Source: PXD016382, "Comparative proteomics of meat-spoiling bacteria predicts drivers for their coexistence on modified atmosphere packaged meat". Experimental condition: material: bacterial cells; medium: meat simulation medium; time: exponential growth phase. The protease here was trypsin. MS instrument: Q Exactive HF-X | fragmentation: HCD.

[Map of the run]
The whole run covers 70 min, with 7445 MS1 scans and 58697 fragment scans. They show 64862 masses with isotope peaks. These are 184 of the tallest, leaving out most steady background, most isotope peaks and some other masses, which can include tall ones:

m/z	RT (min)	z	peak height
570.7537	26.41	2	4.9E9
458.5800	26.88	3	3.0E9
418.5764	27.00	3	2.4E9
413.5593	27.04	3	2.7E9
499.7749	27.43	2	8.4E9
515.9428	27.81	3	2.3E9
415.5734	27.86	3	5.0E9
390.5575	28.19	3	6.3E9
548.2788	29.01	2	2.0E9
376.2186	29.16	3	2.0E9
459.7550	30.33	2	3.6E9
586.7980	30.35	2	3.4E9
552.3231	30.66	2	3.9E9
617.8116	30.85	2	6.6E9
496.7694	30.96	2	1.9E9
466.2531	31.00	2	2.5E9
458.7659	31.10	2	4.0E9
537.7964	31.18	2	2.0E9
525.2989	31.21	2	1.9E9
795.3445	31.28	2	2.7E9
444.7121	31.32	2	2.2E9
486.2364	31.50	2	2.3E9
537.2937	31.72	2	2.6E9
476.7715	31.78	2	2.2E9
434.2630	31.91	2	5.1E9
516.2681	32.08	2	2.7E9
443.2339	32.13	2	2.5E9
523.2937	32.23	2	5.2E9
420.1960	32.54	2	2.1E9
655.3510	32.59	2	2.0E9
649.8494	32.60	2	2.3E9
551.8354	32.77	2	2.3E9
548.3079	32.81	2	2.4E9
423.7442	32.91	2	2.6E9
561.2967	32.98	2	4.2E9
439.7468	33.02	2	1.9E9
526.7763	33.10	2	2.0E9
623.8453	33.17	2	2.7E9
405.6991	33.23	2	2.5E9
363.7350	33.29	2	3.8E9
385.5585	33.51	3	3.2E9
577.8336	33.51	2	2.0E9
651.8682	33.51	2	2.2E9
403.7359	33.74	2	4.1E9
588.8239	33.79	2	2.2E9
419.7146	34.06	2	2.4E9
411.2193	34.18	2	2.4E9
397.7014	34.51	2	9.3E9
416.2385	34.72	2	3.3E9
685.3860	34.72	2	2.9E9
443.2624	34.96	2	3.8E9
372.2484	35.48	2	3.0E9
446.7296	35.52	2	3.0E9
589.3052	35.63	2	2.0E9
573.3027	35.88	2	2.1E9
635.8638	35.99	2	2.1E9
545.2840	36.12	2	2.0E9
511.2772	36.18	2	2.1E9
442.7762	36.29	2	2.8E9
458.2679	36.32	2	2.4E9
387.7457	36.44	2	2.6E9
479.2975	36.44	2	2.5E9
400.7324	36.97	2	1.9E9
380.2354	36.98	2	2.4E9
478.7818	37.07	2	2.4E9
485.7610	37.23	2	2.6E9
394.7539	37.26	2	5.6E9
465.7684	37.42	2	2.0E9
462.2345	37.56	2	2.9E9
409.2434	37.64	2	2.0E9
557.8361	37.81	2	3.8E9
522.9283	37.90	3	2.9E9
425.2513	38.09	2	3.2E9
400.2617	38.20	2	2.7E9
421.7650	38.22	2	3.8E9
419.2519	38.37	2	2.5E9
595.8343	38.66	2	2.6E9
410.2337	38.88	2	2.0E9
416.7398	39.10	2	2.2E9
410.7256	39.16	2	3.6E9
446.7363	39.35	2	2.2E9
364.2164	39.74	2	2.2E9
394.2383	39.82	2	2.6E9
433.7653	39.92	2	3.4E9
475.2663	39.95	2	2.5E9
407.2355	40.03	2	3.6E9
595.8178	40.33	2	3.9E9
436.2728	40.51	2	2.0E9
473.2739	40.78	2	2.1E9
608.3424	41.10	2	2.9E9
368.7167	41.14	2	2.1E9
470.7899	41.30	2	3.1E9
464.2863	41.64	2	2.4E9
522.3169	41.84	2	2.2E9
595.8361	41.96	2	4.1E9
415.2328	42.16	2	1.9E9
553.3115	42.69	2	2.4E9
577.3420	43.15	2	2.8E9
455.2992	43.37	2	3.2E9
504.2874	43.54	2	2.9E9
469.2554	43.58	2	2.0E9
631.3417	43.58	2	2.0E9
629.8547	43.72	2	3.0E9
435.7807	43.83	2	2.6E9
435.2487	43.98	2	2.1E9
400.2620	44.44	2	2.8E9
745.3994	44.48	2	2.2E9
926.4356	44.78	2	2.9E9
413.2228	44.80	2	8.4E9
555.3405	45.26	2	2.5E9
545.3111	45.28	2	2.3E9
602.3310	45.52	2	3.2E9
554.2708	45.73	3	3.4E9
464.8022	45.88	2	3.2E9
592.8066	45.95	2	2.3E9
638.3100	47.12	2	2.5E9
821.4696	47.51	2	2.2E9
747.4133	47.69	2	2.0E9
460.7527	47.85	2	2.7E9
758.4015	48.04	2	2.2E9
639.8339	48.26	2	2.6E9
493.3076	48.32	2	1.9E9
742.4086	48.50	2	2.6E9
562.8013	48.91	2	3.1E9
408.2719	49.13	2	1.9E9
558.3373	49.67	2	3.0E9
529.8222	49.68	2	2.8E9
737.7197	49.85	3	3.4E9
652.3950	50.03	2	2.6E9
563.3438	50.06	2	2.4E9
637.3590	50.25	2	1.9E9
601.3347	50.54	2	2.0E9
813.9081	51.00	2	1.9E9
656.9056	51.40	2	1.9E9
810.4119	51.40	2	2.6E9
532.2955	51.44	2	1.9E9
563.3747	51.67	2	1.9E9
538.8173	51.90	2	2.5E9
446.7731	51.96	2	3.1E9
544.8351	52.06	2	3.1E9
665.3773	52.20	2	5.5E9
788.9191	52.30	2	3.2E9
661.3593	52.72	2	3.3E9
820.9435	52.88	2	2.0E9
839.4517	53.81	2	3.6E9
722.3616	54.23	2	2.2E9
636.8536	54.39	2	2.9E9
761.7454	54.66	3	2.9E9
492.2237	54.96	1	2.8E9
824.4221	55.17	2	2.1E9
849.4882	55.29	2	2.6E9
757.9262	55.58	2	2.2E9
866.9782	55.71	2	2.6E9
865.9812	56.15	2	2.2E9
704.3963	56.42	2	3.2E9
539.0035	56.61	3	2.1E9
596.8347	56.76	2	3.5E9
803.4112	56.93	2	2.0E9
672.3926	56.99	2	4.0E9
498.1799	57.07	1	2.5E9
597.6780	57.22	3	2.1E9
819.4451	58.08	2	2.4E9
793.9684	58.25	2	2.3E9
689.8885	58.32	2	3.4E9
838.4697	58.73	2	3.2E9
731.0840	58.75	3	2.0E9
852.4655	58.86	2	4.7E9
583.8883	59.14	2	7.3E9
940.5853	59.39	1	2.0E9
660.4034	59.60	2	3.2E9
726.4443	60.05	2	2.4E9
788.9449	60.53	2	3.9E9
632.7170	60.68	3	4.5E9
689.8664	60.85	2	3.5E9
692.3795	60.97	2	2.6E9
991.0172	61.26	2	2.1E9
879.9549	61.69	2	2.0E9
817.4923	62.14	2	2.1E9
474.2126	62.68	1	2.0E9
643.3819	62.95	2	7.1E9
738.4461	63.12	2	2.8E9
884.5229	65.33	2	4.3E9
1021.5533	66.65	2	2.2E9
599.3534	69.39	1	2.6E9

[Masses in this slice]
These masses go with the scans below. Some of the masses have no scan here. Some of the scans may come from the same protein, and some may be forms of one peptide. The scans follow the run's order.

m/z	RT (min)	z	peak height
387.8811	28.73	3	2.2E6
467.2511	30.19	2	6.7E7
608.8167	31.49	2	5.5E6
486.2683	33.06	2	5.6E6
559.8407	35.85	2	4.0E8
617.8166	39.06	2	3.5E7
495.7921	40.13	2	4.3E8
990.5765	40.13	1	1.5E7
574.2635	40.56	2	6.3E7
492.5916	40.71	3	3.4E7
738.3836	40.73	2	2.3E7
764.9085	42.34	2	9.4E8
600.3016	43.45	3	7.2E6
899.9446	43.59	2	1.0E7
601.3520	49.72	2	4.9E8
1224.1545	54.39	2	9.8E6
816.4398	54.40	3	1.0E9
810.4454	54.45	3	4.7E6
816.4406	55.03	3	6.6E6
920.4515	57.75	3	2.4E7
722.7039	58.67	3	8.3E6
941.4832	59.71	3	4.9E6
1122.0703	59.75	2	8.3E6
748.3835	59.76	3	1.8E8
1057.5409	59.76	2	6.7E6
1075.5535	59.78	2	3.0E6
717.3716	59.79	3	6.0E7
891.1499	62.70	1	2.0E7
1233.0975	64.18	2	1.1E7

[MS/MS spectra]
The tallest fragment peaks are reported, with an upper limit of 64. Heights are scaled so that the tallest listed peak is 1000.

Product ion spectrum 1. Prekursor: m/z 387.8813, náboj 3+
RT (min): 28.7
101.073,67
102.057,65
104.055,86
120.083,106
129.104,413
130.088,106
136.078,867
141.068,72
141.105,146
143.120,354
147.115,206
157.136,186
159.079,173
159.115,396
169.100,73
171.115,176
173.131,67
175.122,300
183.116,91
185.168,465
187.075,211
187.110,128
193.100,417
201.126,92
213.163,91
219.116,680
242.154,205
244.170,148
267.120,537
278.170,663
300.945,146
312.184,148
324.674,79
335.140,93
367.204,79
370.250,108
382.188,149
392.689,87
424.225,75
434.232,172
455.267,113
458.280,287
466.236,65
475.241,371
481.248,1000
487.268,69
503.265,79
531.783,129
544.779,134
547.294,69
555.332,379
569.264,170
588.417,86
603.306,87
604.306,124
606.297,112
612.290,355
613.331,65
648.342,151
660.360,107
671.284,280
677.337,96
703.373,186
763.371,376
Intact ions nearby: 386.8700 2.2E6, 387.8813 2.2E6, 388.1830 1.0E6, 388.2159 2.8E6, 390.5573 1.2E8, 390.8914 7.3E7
Possible sequences:
1. VLSVDTEKN[Deamidated]R: 98%
Assigned peaks: 175.122 (y1), 547.294 (y4), 648.342 (y5), 324.674 (y5²⁺), 763.371 (y6), 382.188 (y6²⁺), 475.241 (y8²⁺), 531.783 (y9²⁺), 213.163 (b2), 466.236 (y8-H2O²⁺), 185.168 (a2), 102.057 (imm E)

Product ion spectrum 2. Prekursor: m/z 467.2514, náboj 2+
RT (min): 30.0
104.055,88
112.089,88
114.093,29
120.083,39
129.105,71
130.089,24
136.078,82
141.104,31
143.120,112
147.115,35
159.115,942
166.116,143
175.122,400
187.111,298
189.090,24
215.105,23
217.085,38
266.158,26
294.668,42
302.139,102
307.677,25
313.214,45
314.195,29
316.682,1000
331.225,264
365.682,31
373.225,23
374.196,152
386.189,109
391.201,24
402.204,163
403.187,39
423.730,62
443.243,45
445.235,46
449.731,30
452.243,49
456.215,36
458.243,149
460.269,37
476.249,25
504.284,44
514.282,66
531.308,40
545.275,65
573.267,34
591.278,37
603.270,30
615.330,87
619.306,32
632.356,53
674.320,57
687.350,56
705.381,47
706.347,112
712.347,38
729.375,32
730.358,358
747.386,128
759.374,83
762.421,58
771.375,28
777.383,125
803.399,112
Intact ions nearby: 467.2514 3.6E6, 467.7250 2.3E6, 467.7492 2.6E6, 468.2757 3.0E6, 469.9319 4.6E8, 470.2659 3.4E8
Possible sequences:
1. SVDTAERR: 90%
Assigned peaks: 175.122 (y1), 331.225 (y2), 460.269 (y3), 531.308 (y4), 266.158 (y4²⁺), 632.356 (y5), 316.682 (y5²⁺), 747.386 (y6), 374.196 (y6²⁺), 423.730 (y7²⁺), 187.111 (b2), 302.139 (b3), 403.187 (b4), 603.270 (b6), 759.374 (b7), 313.214 (y2-H2O), 314.195 (y2-NH3), 443.243 (y3-NH3), 514.282 (y4-NH3), 615.330 (y5-NH3), 307.677 (y5-H2O²⁺), 729.375 (y6-H2O), 730.358 (y6-NH3), 365.682 (y6-NH3²⁺), 456.215 (b5-H2O), 159.115 (a2), 458.243 (precursor-H2O²⁺), 189.090 (internal-DT-CO), 215.105 (internal-VD), 217.085 (internal-DT), 112.089 (imm R-NH3)

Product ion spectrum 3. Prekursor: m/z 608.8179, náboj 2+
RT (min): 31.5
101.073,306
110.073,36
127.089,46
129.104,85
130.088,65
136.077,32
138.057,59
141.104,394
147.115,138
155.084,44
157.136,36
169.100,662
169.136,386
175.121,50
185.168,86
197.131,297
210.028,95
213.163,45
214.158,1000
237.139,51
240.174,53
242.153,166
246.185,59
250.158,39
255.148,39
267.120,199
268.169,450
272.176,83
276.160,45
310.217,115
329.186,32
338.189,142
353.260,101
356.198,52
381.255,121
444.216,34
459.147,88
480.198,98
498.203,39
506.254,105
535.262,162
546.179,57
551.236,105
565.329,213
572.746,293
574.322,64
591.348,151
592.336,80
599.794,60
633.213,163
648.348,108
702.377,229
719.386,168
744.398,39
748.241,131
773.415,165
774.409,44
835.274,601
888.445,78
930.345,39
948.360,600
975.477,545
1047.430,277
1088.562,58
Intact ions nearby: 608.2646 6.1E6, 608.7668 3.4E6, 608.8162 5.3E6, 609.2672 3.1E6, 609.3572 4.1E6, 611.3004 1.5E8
Possible sequences:
1. [Carbamidomethyl]-ALSDAPVTEEK: 80%
Assigned peaks: 147.115 (y1), 276.160 (y2), 506.254 (y4), 702.377 (y6), 773.415 (y7), 888.445 (y8), 975.477 (y9), 1088.562 (y10), 242.153 (b2), 329.186 (b3), 444.216 (b4), 129.104 (y1-H2O), 130.088 (y1-NH3), 101.073 (a1), 214.158 (a2), 268.169 (internal-APV)

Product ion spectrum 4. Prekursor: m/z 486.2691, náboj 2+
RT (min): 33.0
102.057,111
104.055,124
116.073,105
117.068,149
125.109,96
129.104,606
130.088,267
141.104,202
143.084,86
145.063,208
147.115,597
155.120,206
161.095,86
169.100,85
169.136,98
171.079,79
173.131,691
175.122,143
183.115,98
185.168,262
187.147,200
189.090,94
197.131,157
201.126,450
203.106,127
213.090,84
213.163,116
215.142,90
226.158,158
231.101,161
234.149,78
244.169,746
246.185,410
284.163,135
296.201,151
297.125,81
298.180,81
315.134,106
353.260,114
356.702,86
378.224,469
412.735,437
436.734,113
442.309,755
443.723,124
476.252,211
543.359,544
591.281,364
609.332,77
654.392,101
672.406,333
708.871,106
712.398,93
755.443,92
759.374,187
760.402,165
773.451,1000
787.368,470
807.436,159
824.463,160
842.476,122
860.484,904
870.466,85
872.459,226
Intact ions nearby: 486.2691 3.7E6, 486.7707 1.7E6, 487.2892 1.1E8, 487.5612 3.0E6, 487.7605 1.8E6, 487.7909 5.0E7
Possible sequences:
1. VLS[Dehydrated]VDTAER: 40%
Assigned peaks: 175.122 (y1), 476.252 (y4), 591.281 (y5), 759.374 (y7), 872.459 (y8), 436.734 (y8²⁺), 213.163 (b2), 185.168 (a2), 102.057 (imm E)

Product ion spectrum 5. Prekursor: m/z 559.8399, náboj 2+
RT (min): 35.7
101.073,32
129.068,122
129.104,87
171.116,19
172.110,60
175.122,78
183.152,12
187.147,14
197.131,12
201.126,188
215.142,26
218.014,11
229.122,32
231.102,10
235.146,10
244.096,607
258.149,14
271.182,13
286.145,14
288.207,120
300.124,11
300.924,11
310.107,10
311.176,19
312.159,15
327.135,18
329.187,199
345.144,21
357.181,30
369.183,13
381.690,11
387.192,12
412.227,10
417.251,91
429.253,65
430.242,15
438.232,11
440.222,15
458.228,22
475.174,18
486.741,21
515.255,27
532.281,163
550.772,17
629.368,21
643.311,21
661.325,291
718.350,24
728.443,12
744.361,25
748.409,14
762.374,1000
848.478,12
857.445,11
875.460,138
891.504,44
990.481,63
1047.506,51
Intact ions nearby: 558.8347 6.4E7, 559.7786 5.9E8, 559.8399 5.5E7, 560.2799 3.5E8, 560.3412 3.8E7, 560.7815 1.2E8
Possible sequences:
1. KVYVSIPNAK: 90%
Assigned peaks: 429.253 (y4), 629.368 (y6), 728.443 (y7), 891.504 (y8), 201.126 (y2-NH3), 412.227 (y4-NH3)

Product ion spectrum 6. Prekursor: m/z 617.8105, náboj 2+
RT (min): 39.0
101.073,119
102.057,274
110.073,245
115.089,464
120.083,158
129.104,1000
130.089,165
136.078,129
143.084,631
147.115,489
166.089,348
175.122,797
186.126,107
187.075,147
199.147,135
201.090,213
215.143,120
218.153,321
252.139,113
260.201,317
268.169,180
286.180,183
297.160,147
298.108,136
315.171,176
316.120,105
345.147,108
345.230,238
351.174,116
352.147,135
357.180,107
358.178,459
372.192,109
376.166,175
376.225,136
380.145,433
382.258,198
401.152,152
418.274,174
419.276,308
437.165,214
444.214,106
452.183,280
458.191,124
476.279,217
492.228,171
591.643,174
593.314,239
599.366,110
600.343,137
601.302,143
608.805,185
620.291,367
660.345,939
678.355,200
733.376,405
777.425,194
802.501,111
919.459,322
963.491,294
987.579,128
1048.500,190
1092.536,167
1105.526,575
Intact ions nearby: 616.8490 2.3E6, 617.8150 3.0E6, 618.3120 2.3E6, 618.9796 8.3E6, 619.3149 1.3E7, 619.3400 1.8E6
Possible sequences:
1. AAEGEVW[Oxidation]TDLK: 90%
Assigned peaks: 147.115 (y1), 260.201 (y2), 476.279 (y4), 678.355 (y5), 777.425 (y6), 963.491 (y8), 1092.536 (y9), 143.084 (b2), 458.191 (b5), 129.104 (y1-H2O), 130.089 (y1-NH3), 660.345 (y5-H2O), 115.089 (a2), 608.805 (precursor-H2O²⁺), 298.108 (internal-EGE-H2O), 316.120 (internal-EGE), 102.057 (imm E)

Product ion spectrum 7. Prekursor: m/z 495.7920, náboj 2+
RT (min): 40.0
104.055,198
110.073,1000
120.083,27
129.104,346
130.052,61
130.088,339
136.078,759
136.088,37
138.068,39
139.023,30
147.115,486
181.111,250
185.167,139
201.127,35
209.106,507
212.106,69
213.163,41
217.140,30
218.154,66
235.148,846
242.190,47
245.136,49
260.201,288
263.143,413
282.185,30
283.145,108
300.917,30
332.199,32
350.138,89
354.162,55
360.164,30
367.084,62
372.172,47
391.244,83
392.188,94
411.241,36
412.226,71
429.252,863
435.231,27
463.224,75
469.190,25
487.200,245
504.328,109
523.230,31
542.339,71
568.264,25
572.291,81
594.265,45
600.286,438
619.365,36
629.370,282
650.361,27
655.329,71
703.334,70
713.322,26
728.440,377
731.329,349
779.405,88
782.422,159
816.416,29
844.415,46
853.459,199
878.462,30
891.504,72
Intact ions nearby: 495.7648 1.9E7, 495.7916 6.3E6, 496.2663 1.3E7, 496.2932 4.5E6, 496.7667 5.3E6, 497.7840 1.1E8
Against scan 5, this peptide measures about 128.10 Da lighter. Shared peaks include that scan's y4, y6, y7 and y8.
Possible sequences:
1. VYVSIPNAK: 99%
Assigned peaks: 147.115 (y1), 218.154 (y2), 332.199 (y3), 429.252 (y4), 542.339 (y5), 629.370 (y6), 728.440 (y7), 891.504 (y8), 263.143 (b2), 129.104 (y1-H2O), 130.088 (y1-NH3), 201.127 (y2-NH3), 411.241 (y4-H2O), 412.226 (y4-NH3), 245.136 (b2-H2O), 235.148 (a2), 212.106 (internal-PN), 283.145 (internal-PNA), 136.078 (imm Y)
Further peaks fit a co-eluting peptide: HAYDLMLK (2+), giving 209.106 (b2), 260.201 (y2), 372.172 (b3), 391.244 (y3), 487.200 (b4), 504.328 (y4), 600.286 (b5), 731.329 (b6), 782.422 (y6), 844.415 (b7), 853.459 (y7)

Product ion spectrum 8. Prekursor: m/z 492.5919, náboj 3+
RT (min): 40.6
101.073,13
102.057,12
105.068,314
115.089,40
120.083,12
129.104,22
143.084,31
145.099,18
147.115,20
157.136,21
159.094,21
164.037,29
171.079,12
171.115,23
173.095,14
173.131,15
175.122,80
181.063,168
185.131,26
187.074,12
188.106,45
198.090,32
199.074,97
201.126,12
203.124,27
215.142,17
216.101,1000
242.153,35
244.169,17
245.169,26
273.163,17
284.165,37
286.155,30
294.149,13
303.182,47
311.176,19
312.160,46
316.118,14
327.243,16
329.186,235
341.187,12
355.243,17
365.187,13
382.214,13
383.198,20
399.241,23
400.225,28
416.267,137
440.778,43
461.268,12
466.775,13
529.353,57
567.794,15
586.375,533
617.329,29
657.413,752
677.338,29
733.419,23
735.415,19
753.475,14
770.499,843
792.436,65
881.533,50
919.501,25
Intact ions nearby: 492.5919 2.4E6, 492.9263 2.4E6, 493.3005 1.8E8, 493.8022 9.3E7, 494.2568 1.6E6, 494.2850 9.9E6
Relative to scan 6, the neutral mass is about 241.15 Da heavier. Recurring here: that scan's b2 and y1. Moved by the same mass: that scan's y5 to 919.501 (y7 here).
Possible sequences:
1. AAEGEVWTDLKEK: 90%
Assigned peaks: 147.115 (y1), 733.419 (y6), 919.501 (y7), 143.084 (b2), 115.089 (a2), 159.094 (imm W)

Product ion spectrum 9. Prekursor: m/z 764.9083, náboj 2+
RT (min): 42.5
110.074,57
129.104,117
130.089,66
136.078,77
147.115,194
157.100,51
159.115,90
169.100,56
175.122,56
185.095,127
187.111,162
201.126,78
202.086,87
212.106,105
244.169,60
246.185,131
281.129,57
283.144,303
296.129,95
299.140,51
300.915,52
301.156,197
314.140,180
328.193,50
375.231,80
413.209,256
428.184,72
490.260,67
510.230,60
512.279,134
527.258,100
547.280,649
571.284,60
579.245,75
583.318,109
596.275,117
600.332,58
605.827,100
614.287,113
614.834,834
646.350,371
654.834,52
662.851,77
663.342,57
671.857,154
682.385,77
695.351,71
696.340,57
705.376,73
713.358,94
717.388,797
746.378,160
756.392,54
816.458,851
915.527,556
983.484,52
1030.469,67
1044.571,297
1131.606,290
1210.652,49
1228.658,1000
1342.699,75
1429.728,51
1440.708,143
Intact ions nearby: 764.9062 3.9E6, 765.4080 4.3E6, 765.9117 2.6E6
Possible sequences:
1. VSNPSEVVAVGDEVK: 99%
Assigned peaks: 147.115 (y1), 246.185 (y2), 375.231 (y3), 490.260 (y4), 547.280 (y5), 646.350 (y6), 717.388 (y7), 816.458 (y8), 915.527 (y9), 1044.571 (y10), 1131.606 (y11), 1228.658 (y12), 614.834 (y12²⁺), 1342.699 (y13), 671.857 (y13²⁺), 1429.728 (y14), 187.111 (b2), 301.156 (b3), 614.287 (b6), 713.358 (b7), 129.104 (y1-H2O), 130.089 (y1-NH3), 1210.652 (y12-H2O), 605.827 (y12-H2O²⁺), 662.851 (y13-H2O²⁺), 663.342 (y13-NH3²⁺), 169.100 (b2-H2O), 283.144 (b3-H2O), 596.275 (b6-H2O), 695.351 (b7-H2O), 159.115 (a2), 756.392 (precursor-NH3²⁺), 157.100 (internal-VG), 185.095 (internal-PS), 202.086 (internal-SN), 212.106 (internal-NP), 281.129 (internal-SNP-H2O), 296.129 (internal-PSE-H2O), 299.140 (internal-SNP), 314.140 (internal-PSE), 328.193 (internal-EVV), 413.209 (internal-PSEV), 428.184 (internal-NPSE), 512.279 (internal-PSEVV), 583.318 (internal-PSEVVA)

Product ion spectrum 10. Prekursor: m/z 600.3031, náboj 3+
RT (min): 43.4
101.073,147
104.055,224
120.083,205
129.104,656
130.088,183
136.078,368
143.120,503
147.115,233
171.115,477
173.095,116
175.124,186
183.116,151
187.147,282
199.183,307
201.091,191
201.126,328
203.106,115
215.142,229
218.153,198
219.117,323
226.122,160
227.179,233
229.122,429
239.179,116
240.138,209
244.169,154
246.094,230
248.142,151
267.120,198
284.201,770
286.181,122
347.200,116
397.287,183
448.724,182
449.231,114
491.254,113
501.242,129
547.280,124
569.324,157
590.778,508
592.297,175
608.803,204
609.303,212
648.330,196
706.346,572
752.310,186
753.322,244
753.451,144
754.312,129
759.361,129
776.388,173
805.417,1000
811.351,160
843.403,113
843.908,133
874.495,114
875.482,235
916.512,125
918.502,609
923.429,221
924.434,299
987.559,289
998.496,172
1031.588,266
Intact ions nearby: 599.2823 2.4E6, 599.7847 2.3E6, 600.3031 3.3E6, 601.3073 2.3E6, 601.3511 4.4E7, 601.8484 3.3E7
Possible sequences:
1. LDEMGHQLVQTAEEKA: 90%
Assigned peaks: 218.153 (y2), 347.200 (y3), 547.280 (y5), 648.330 (y6), 776.388 (y7), 843.403 (y15²⁺), 229.122 (b2), 811.351 (b7), 924.434 (b8), 759.361 (y7-NH3), 201.126 (a2), 101.073 (imm Q), 104.055 (imm M), 843.908 (y15²⁺+i)

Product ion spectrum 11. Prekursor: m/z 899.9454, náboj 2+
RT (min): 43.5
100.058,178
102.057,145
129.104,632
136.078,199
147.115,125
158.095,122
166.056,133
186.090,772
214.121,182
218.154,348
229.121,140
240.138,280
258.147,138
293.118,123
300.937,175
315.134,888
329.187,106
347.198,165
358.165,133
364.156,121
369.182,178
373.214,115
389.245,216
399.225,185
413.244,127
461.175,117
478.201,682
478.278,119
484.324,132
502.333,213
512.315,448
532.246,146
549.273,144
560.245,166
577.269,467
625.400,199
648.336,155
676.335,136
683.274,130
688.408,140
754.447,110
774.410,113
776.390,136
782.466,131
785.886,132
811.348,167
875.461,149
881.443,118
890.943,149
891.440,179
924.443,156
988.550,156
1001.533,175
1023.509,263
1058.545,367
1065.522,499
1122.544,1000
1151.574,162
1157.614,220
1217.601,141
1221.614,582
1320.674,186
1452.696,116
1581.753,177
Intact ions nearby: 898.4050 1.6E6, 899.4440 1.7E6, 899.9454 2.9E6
The same neutral mass as scan 10, in a different charge state and at about the same time. Recurring here: scan 10's b2, b7, b8, y2, y3, y6 and y7.
Possible sequences:
1. LDEMGHQLVQTAEEKA: 98%
Assigned peaks: 218.154 (y2), 347.198 (y3), 648.336 (y6), 776.390 (y7), 875.461 (y8), 988.550 (y9), 785.886 (y14²⁺), 229.121 (b2), 358.165 (b3), 811.348 (b7), 924.443 (b8), 1023.509 (b9), 1151.574 (b10), 1452.696 (b13), 1581.753 (b14), 329.187 (y3-H2O), 890.943 (precursor-H2O²⁺), 891.440 (precursor-NH3²⁺), 102.057 (imm E)
Further peaks fit a co-eluting peptide: NAEYVVGPSGSC[Carbamidomethyl]VAM[Oxidation]LK (2+), giving 147.115 (y1), 186.090 (b2), 315.134 (b3), 478.201 (b4), 478.278 (y4), 577.269 (b5), 1065.522 (y10), 1122.544 (y11), 1221.614 (y12)

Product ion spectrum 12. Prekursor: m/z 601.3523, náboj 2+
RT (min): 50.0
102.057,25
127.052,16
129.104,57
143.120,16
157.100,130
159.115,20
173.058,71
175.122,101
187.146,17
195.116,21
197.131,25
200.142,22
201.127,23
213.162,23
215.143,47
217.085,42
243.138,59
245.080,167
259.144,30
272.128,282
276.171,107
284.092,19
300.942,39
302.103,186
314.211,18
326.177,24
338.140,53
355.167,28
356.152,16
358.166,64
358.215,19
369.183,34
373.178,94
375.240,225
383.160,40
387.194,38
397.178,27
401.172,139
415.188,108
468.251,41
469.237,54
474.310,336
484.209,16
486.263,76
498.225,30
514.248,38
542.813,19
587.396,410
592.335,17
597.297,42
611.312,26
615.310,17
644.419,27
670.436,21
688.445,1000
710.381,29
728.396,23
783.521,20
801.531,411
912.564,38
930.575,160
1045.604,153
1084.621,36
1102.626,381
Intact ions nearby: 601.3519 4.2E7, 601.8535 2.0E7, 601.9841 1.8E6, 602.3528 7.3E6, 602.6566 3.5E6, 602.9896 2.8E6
Possible sequences:
1. VGDELTLVVTR: 99%
Assigned peaks: 175.122 (y1), 276.171 (y2), 375.240 (y3), 474.310 (y4), 587.396 (y5), 688.445 (y6), 801.531 (y7), 930.575 (y8), 1045.604 (y9), 1102.626 (y10), 157.100 (b2), 272.128 (b3), 401.172 (b4), 615.310 (b6), 728.396 (b7), 259.144 (y2-NH3), 358.215 (y3-NH3), 670.436 (y6-H2O), 783.521 (y7-H2O), 912.564 (y8-H2O), 1084.621 (y10-H2O), 542.813 (y10-H2O²⁺), 383.160 (b4-H2O), 597.297 (b6-H2O), 710.381 (b7-H2O), 129.104 (a2), 373.178 (a4), 173.058 (internal-GD), 187.146 (internal-LT-CO), 197.131 (internal-LT-H2O), 201.127 (internal-VT), 213.162 (internal-LV), 215.143 (internal-LT), 217.085 (internal-DE-CO), 243.138 (internal-EL), 245.080 (internal-DE), 284.092 (internal-GDE-H2O), 302.103 (internal-GDE), 314.211 (internal-TLV), 358.166 (internal-DEL), 415.188 (internal-GDEL), 102.057 (imm E)

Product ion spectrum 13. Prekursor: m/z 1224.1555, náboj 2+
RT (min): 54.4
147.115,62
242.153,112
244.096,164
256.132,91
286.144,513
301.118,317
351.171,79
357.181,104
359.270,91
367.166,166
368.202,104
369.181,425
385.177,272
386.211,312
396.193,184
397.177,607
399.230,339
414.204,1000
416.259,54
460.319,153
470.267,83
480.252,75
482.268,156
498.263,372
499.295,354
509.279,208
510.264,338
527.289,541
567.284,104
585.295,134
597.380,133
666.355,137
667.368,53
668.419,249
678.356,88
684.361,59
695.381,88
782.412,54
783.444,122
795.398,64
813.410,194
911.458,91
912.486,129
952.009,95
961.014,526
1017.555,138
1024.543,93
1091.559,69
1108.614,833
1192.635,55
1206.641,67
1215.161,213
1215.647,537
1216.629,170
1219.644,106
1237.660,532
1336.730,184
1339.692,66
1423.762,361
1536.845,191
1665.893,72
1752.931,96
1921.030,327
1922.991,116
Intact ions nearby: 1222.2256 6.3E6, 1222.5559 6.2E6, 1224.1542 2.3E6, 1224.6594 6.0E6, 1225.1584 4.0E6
Possible sequences:
1. QDGLLPASELSVEPVEDAHTLVK: 99%
Assigned peaks: 147.115 (y1), 359.270 (y3), 460.319 (y4), 597.380 (y5), 668.419 (y6), 783.444 (y7), 912.486 (y8), 1108.614 (y10), 1237.660 (y11), 1336.730 (y12), 1423.762 (y13), 1536.845 (y14), 1665.893 (y15), 1752.931 (y16), 1921.030 (y18), 961.014 (y18²⁺), 1017.555 (y19²⁺), 244.096 (b2), 301.118 (b3), 414.204 (b4), 527.289 (b5), 695.381 (b7), 782.412 (b8), 911.458 (b9), 1024.543 (b10), 1339.692 (b13), 1219.644 (y11-H2O), 952.009 (y18-H2O²⁺), 396.193 (b4-H2O), 397.177 (b4-NH3), 509.279 (b5-H2O), 510.264 (b5-NH3), 678.356 (b7-NH3), 1192.635 (b12-H2O), 386.211 (a4), 499.295 (a5), 1215.647 (precursor-NH3²⁺), 256.132 (internal-PAS), 286.144 (internal-DGL), 385.177 (internal-PASE), 399.230 (internal-DGLL), 498.263 (internal-PASEL), 585.295 (internal-PASELS)

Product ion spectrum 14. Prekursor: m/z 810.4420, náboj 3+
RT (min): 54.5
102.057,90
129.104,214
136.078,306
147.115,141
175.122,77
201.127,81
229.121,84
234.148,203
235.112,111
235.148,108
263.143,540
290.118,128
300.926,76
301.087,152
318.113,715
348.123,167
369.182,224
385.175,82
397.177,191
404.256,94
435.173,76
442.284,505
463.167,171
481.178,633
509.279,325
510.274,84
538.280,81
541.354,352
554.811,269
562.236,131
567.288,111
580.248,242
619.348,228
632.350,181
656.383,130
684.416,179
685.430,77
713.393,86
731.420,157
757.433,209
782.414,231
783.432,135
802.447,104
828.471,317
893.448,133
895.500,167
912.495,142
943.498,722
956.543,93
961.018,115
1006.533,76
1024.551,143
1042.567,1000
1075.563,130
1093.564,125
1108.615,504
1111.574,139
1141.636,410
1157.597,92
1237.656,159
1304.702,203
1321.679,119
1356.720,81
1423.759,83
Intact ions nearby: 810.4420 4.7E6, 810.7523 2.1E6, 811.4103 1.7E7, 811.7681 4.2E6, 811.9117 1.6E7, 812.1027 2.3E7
Possible sequences:
1. QDGLLPASE[Dehydrated]LSVEPVEDAHTLVK: 15%
2. QDGLLPAS[Dehydrated]ELSVEPVEDAHTLVK: 10%
3. QDGLLPASELS[Dehydrated]VEPVEDAHTLVK: 10%
Assigned peaks (top candidate): 147.115 (y1), 912.495 (y8), 1108.615 (y10), 554.811 (y10²⁺), 1237.656 (y11), 1423.759 (y13), 782.414 (b8), 893.448 (b9), 1006.533 (b10), 1093.564 (b11), 1321.679 (b13), 129.104 (y1-H2O), 943.498 (y18-NH3²⁺), 397.177 (b4-NH3), 509.279 (b5-H2O), 1075.563 (b11-H2O), 567.288 (internal-PASE[Dehydrated]LS), 102.057 (imm E)

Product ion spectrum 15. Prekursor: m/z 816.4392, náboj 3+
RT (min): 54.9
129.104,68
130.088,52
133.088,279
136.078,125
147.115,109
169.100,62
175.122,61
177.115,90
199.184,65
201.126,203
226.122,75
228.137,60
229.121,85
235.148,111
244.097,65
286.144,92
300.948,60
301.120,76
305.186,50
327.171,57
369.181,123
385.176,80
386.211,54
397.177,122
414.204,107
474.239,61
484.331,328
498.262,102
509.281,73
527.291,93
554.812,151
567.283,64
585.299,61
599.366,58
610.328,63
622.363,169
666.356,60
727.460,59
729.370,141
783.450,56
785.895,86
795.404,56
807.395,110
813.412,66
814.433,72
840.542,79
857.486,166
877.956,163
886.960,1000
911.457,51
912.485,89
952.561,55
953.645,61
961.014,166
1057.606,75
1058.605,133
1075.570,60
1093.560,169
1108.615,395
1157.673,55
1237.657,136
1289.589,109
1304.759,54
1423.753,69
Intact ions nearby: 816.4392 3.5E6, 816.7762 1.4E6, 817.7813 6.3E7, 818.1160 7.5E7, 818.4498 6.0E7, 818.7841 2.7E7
The same neutral mass as scan 13, in a different charge state. Shared peaks include that scan's b9, y1, y7, y8, y10, y11, y13 and y18²⁺.
Possible sequences:
1. QDGLLPASELSVEPVEDAHTLVK: 99%
Assigned peaks: 147.115 (y1), 783.450 (y7), 912.485 (y8), 1108.615 (y10), 554.812 (y10²⁺), 1237.657 (y11), 1423.753 (y13), 961.014 (y18²⁺), 244.097 (b2), 301.120 (b3), 414.204 (b4), 527.291 (b5), 911.457 (b9), 129.104 (y1-H2O), 130.088 (y1-NH3), 610.328 (y11-H2O²⁺), 397.177 (b4-NH3), 509.281 (b5-H2O), 1093.560 (b11-H2O), 386.211 (a4), 286.144 (internal-DGL), 385.176 (internal-PASE), 498.262 (internal-PASEL), 585.299 (internal-PASELS)

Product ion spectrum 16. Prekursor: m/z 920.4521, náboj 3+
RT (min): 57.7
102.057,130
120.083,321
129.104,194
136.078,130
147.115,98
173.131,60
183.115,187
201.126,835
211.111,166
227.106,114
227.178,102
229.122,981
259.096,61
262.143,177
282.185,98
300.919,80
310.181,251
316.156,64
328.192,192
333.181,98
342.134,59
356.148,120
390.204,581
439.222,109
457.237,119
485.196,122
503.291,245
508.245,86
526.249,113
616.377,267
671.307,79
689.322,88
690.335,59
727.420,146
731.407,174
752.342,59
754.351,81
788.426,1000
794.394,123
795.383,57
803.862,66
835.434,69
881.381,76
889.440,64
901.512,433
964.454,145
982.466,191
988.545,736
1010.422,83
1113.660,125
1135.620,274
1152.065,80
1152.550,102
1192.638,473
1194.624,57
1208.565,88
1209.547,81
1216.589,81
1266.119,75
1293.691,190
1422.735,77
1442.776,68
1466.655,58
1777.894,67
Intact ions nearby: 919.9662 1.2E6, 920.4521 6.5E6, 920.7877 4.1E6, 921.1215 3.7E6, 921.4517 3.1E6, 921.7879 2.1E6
Possible sequences:
1. EVVESYKM[Oxidation]PEEETGFSLGDLLGADK: 99%
Assigned peaks: 147.115 (y1), 262.143 (y2), 333.181 (y3), 390.204 (y4), 503.291 (y5), 616.377 (y6), 731.407 (y7), 788.426 (y8), 901.512 (y9), 988.545 (y10), 1135.620 (y11), 1192.638 (y12), 1293.691 (y13), 1422.735 (y14), 889.440 (y17²⁺), 1152.065 (y21²⁺), 1216.589 (y22²⁺), 1266.119 (y23²⁺), 229.122 (b2), 328.192 (b3), 457.237 (b4), 835.434 (b7), 982.466 (b8), 1208.565 (b10), 1466.655 (b12), 129.104 (y1-H2O), 316.156 (y3-NH3), 211.111 (b2-H2O), 310.181 (b3-H2O), 439.222 (b4-H2O), 689.322 (b6-H2O), 964.454 (b8-H2O), 803.862 (b14-H2O²⁺), 102.057 (a1), 201.126 (a2), 227.106 (internal-PE), 227.178 (internal-LL), 259.096 (internal-EE), 356.148 (internal-PEE), 485.196 (internal-PEEE), 508.245 (internal-ESYK), 120.083 (imm F), 136.078 (imm Y)

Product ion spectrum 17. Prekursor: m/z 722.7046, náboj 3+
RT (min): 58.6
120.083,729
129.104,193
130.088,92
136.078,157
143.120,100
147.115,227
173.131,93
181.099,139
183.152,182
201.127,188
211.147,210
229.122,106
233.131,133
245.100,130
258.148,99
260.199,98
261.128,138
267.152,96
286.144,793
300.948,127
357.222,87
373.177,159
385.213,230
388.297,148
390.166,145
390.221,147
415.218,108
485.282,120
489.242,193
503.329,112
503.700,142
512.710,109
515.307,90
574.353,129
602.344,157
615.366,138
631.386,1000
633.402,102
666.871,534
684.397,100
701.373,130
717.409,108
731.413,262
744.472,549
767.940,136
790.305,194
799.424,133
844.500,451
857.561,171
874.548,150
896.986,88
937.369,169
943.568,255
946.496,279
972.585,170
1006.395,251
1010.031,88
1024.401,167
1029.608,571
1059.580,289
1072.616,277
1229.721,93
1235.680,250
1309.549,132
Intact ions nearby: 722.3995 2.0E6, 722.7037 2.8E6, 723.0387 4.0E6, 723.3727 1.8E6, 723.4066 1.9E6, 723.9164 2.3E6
Possible sequences:
1. M[Oxidation]PEEETGFSLGDLLGADKLK: 99%
Assigned peaks: 147.115 (y1), 260.199 (y2), 388.297 (y3), 503.329 (y4), 574.353 (y5), 631.386 (y6), 744.472 (y7), 857.561 (y8), 972.585 (y9), 1029.608 (y10), 515.307 (y10²⁺), 1229.721 (y12), 615.366 (y12²⁺), 717.409 (y14²⁺), 767.940 (y15²⁺), 896.986 (y17²⁺), 1010.031 (y19²⁺), 245.100 (b2), 790.305 (b7), 937.369 (b8), 1024.401 (b9), 1309.549 (b12), 129.104 (y1-H2O), 130.088 (y1-NH3), 181.099 (b2-CH4SO), 1006.395 (b9-H2O), 701.373 (precursor-CH4SO³⁺), 173.131 (internal-SL-CO), 201.127 (internal-SL), 229.122 (internal-DL), 258.148 (internal-SLG), 373.177 (internal-SLGD), 120.083 (imm F)
Further peaks fit a co-eluting peptide: GDLVLFDLGVMHK (2+), giving 286.144 (b3), 385.213 (b4), 415.218 (y3), 684.397 (y6), 799.424 (y7), 946.496 (y8), 1059.580 (y9)

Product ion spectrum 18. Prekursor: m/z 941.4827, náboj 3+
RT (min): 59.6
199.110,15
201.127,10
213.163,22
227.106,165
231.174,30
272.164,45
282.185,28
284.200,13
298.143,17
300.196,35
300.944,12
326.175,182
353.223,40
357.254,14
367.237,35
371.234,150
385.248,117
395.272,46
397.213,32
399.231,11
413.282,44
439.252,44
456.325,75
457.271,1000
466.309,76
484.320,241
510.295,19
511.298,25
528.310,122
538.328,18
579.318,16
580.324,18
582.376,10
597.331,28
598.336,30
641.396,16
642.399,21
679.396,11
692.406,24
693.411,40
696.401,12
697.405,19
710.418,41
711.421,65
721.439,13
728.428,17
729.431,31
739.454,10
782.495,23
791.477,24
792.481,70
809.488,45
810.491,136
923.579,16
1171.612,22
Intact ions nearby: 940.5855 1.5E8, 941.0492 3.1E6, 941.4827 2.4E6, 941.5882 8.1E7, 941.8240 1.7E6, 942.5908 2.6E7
Possible sequences:
1. ATLPQPWDNISEQVAPDDVLEGTVAR at M+1: 25%
2. ATLPQPWDN[Deamidated]ISEQVAPDDVLEGTVAR: 20%
3. ATLPQPWDNISEQ[Deamidated]VAPDDVLEGTVAR: 5%
Assigned peaks (top candidate): 1171.612 (y11)

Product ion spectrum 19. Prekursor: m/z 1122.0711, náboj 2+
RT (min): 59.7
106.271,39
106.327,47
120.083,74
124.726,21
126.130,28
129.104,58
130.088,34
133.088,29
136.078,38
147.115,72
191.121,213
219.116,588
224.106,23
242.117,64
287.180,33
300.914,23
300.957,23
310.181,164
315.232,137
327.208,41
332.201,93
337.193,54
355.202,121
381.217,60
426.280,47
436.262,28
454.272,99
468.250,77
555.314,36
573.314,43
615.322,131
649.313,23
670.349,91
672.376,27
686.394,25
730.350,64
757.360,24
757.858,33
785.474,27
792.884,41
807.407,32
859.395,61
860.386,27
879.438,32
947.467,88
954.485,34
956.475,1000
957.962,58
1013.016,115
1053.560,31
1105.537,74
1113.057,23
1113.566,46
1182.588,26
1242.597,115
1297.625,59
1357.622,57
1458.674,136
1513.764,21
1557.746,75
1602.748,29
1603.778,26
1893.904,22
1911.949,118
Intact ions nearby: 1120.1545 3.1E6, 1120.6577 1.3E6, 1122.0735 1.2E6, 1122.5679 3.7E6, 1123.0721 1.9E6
Possible sequences:
1. AFIPGSLVTDHFVEDFSAYK: 99%
Assigned peaks: 147.115 (y1), 310.181 (y2), 381.217 (y3), 468.250 (y4), 615.322 (y5), 730.350 (y6), 859.395 (y7), 1105.537 (y9), 1242.597 (y10), 1357.622 (y11), 1458.674 (y12), 1557.746 (y13), 879.438 (y15²⁺), 1911.949 (y17), 956.475 (y17²⁺), 1013.016 (y18²⁺), 219.116 (b2), 332.201 (b3), 573.314 (b6), 686.394 (b7), 129.104 (y1-H2O), 130.088 (y1-NH3), 947.467 (y17-H2O²⁺), 191.121 (a2), 1113.057 (precursor-H2O²⁺), 1113.566 (precursor-NH3²⁺), 224.106 (internal-PGS-H2O), 242.117 (internal-PGS), 355.202 (internal-IPGS), 454.272 (internal-PGSLV), 120.083 (imm F), 136.078 (imm Y)

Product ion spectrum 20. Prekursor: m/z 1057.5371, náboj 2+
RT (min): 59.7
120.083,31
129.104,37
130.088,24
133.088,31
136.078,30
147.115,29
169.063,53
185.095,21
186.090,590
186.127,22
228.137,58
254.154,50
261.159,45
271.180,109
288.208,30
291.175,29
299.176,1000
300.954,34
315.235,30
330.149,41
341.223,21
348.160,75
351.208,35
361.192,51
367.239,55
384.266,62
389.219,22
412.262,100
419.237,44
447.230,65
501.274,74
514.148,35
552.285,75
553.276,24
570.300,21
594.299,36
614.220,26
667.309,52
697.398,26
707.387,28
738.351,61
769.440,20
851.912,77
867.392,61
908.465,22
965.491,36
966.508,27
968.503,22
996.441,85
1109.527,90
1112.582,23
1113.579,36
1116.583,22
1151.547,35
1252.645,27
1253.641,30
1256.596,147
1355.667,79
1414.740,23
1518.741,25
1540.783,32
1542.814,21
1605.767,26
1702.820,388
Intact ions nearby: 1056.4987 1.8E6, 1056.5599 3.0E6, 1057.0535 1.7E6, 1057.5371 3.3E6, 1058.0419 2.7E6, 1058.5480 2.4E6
Possible sequences:
1. ANLLPSYVFLEEADYQNK: 99%
Assigned peaks: 147.115 (y1), 261.159 (y2), 389.219 (y3), 552.285 (y4), 667.309 (y5), 738.351 (y6), 867.392 (y7), 996.441 (y8), 1109.527 (y9), 1256.596 (y10), 1355.667 (y11), 1518.741 (y12), 1605.767 (y13), 1702.820 (y14), 851.912 (y14²⁺), 186.090 (b2), 299.176 (b3), 412.262 (b4), 129.104 (y1-H2O), 130.088 (y1-NH3), 169.063 (b2-NH3), 271.180 (a3), 384.266 (a4), 185.095 (internal-PS), 228.137 (internal-NL), 330.149 (internal-PSY-H2O), 341.223 (internal-NLL), 348.160 (internal-PSY), 447.230 (internal-PSYV), 594.299 (internal-PSYVF), 707.387 (internal-PSYVFL), 120.083 (imm F), 136.078 (imm Y)

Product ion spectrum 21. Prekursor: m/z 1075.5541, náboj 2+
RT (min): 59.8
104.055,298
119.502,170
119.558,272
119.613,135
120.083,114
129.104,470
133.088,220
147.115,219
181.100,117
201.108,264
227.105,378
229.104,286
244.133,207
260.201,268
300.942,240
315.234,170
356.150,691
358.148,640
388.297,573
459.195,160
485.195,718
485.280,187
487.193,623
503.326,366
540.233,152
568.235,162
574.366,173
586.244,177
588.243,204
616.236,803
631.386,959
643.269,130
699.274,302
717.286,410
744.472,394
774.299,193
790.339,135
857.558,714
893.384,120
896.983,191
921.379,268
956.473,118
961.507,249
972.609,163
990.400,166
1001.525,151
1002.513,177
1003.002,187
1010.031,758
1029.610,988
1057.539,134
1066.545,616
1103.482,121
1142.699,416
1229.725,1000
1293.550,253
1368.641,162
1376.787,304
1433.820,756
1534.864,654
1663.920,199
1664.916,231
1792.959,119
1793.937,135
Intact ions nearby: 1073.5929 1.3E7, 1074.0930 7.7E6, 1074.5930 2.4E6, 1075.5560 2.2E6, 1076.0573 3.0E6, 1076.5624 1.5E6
Relative to scan 17, this peptide measures about 16.00 Da lighter. Recurring here: that scan's y5, y6, y7, y8, y10, y12, y17²⁺ and y19²⁺. Shifted by that mass: scan 17's b2 to 229.104, b8 to 921.379, b12 to 1293.550.
Possible sequences:
1. MPEEETGFSLGDLLGADKLK: 99%
Assigned peaks: 147.115 (y1), 260.201 (y2), 388.297 (y3), 503.326 (y4), 574.366 (y5), 631.386 (y6), 744.472 (y7), 857.558 (y8), 1029.610 (y10), 1142.699 (y11), 1229.725 (y12), 1376.787 (y13), 1433.820 (y14), 1534.864 (y15), 1663.920 (y16), 1792.959 (y17), 896.983 (y17²⁺), 961.507 (y18²⁺), 1010.031 (y19²⁺), 229.104 (b2), 358.148 (b3), 487.193 (b4), 616.236 (b5), 717.286 (b6), 921.379 (b8), 1293.550 (b12), 129.104 (y1-H2O), 1001.525 (y19-NH3²⁺), 699.274 (b6-H2O), 990.400 (b9-H2O), 1103.482 (b10-H2O), 201.108 (a2), 459.195 (a4), 588.243 (a5), 893.384 (a8), 1066.545 (precursor-H2O²⁺), 227.105 (internal-PE), 244.133 (internal-DK), 356.150 (internal-PEE), 485.195 (internal-PEEE), 586.244 (internal-PEEET), 643.269 (internal-PEEETG), 104.055 (imm M), 120.083 (imm F), 1664.916 (y16+i)

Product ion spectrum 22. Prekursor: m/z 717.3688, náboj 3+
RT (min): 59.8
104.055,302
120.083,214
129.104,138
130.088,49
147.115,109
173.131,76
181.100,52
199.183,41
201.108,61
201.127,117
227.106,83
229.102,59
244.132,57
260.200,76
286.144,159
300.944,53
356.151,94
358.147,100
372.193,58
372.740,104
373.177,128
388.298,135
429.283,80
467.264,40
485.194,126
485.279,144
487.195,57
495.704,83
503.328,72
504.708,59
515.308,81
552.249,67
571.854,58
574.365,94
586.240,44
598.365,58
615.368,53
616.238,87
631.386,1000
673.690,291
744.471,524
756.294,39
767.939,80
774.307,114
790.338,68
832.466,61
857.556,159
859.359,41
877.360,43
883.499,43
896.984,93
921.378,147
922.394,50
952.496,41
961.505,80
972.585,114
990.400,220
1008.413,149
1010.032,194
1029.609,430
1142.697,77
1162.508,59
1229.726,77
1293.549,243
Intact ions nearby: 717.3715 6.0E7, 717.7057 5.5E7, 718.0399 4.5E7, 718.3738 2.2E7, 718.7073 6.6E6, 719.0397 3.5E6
The same neutral mass as scan 21, in a different charge state and at about the same time. Recurring here: that scan's y7, y8, y10, y11, y12, y17²⁺, y18²⁺ and y19²⁺.
Possible sequences:
1. MPEEETGFSLGDLLGADKLK: 99%
Assigned peaks: 147.115 (y1), 260.200 (y2), 388.298 (y3), 503.328 (y4), 574.365 (y5), 631.386 (y6), 744.471 (y7), 372.740 (y7²⁺), 857.556 (y8), 429.283 (y8²⁺), 972.585 (y9), 1029.609 (y10), 515.308 (y10²⁺), 1142.697 (y11), 571.854 (y11²⁺), 1229.726 (y12), 615.368 (y12²⁺), 767.939 (y15²⁺), 832.466 (y16²⁺), 896.984 (y17²⁺), 961.505 (y18²⁺), 1010.032 (y19²⁺), 673.690 (y19³⁺), 229.102 (b2), 358.147 (b3), 487.195 (b4), 616.238 (b5), 774.307 (b7), 921.378 (b8), 1008.413 (b9), 1293.549 (b12), 129.104 (y1-H2O), 130.088 (y1-NH3), 952.496 (y18-H2O²⁺), 756.294 (b7-H2O), 990.400 (b9-H2O), 201.108 (a2), 173.131 (internal-SL-CO), 201.127 (internal-SL), 227.106 (internal-PE), 244.132 (internal-DK), 286.144 (internal-LGD), 356.151 (internal-PEE), 372.193 (internal-GADK), 373.177 (internal-SLGD), 485.194 (internal-PEEE), 586.240 (internal-PEEET), 104.055 (imm M), 120.083 (imm F)

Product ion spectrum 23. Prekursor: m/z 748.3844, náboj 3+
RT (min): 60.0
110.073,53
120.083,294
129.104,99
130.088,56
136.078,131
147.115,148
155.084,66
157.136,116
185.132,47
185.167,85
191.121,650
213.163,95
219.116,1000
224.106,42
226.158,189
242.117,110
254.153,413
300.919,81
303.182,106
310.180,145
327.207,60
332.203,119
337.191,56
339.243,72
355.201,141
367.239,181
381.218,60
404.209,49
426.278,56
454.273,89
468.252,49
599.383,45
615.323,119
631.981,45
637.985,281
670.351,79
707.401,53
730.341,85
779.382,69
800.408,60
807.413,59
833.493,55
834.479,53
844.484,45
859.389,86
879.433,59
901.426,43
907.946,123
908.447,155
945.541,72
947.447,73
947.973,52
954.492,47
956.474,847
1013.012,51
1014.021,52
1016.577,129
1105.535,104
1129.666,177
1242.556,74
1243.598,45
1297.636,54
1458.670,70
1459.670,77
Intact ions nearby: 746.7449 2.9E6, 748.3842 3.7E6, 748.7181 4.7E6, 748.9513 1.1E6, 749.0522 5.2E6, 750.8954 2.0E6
Same neutral mass as scan 19, in a different charge state and at about the same time. Recurring here: that scan's y4, y5, y7, y9, y12, y15²⁺, y17²⁺ and y18²⁺.
Possible sequences:
1. AFIPGSLVTDHFVEDFSAYK: 99%
Assigned peaks: 147.115 (y1), 310.180 (y2), 381.218 (y3), 468.252 (y4), 615.323 (y5), 859.389 (y7), 1105.535 (y9), 1458.670 (y12), 779.382 (y13²⁺), 879.433 (y15²⁺), 907.946 (y16²⁺), 956.474 (y17²⁺), 637.985 (y17³⁺), 1013.012 (y18²⁺), 219.116 (b2), 332.203 (b3), 129.104 (y1-H2O), 130.088 (y1-NH3), 191.121 (a2), 155.084 (internal-PG), 185.167 (internal-LV-CO), 213.163 (internal-LV), 224.106 (internal-PGS-H2O), 242.117 (internal-PGS), 355.201 (internal-IPGS), 454.273 (internal-PGSLV), 110.073 (imm H), 120.083 (imm F), 136.078 (imm Y), 908.447 (y16²⁺+i), 1459.670 (y12+i)

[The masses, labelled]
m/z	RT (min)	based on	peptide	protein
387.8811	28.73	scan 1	VLSVDTEKN[Deamidated]R	rpfA
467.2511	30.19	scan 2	SVDTAERR	rpfA
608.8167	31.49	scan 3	[Carbamidomethyl]-ALSDAPVTEEK (uncertain)	rpfA, if the peptide is right
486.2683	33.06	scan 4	VLS[Dehydrated]VDTAER (only a guess)	rpfA, if the peptide is right
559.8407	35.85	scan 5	KVYVSIPNAK	rpfA
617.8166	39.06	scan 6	AAEGEVW[Oxidation]TDLK	rpfA
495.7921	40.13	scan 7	VYVSIPNAK	rpfA
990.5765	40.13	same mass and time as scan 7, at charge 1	VYVSIPNAK	rpfA
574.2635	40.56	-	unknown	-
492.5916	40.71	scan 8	AAEGEVWTDLKEK	rpfA
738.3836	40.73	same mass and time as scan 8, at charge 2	AAEGEVWTDLKEK	rpfA
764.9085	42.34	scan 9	VSNPSEVVAVGDEVK	rpfA
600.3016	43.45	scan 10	LDEMGHQLVQTAEEKA	NAD(P)H-dependent oxidoreductase (A0A1D2L2L5)
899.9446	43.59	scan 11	LDEMGHQLVQTAEEKA	NAD(P)H-dependent oxidoreductase (A0A1D2L2L5)
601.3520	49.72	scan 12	VGDELTLVVTR	rpfA
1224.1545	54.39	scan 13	QDGLLPASELSVEPVEDAHTLVK	rpfA
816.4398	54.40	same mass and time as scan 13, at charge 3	QDGLLPASELSVEPVEDAHTLVK	rpfA
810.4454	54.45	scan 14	QDGLLPASE[Dehydrated]LSVEPVEDAHTLVK (only a guess)	rpfA, if the peptide is right
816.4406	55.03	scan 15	QDGLLPASELSVEPVEDAHTLVK	rpfA
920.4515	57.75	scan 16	EVVESYKM[Oxidation]PEEETGFSLGDLLGADK	rpfA
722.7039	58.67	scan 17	M[Oxidation]PEEETGFSLGDLLGADKLK	rpfA
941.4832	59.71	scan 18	ATLPQPWDNISEQVAPDDVLEGTVAR at M+1 (only a guess)	rpfA, if the peptide is right
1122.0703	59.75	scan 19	AFIPGSLVTDHFVEDFSAYK	rpfA
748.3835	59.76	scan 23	AFIPGSLVTDHFVEDFSAYK	rpfA
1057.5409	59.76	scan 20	ANLLPSYVFLEEADYQNK	NAD(P)H-dependent oxidoreductase (A0A1D2L2L5)
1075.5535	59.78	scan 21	MPEEETGFSLGDLLGADKLK	rpfA
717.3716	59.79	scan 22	MPEEETGFSLGDLLGADKLK	rpfA
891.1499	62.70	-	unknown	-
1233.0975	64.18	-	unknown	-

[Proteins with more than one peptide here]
- Scans 1, 2, 5, 6, 7, 8, 9, 12, 13, 15, 16, 17, 19, 21, 22 and 23: 12 peptides of 30S ribosomal protein S1 (rpfA, A0A1D2LUN4). These scans cover residues 30-73, 86-98, 125-144, 224-238, 241-250, 329-336 and 361-387 of its 393 residues. Scans 3, 4, 14 and 18 may belong here too.
- Scans 10, 11 and 20: 2 peptides of NAD(P)H-dependent oxidoreductase (CNY62_03460, A0A1D2L2L5). These scans cover residues 133-150 and 161-176 of its 176 residues.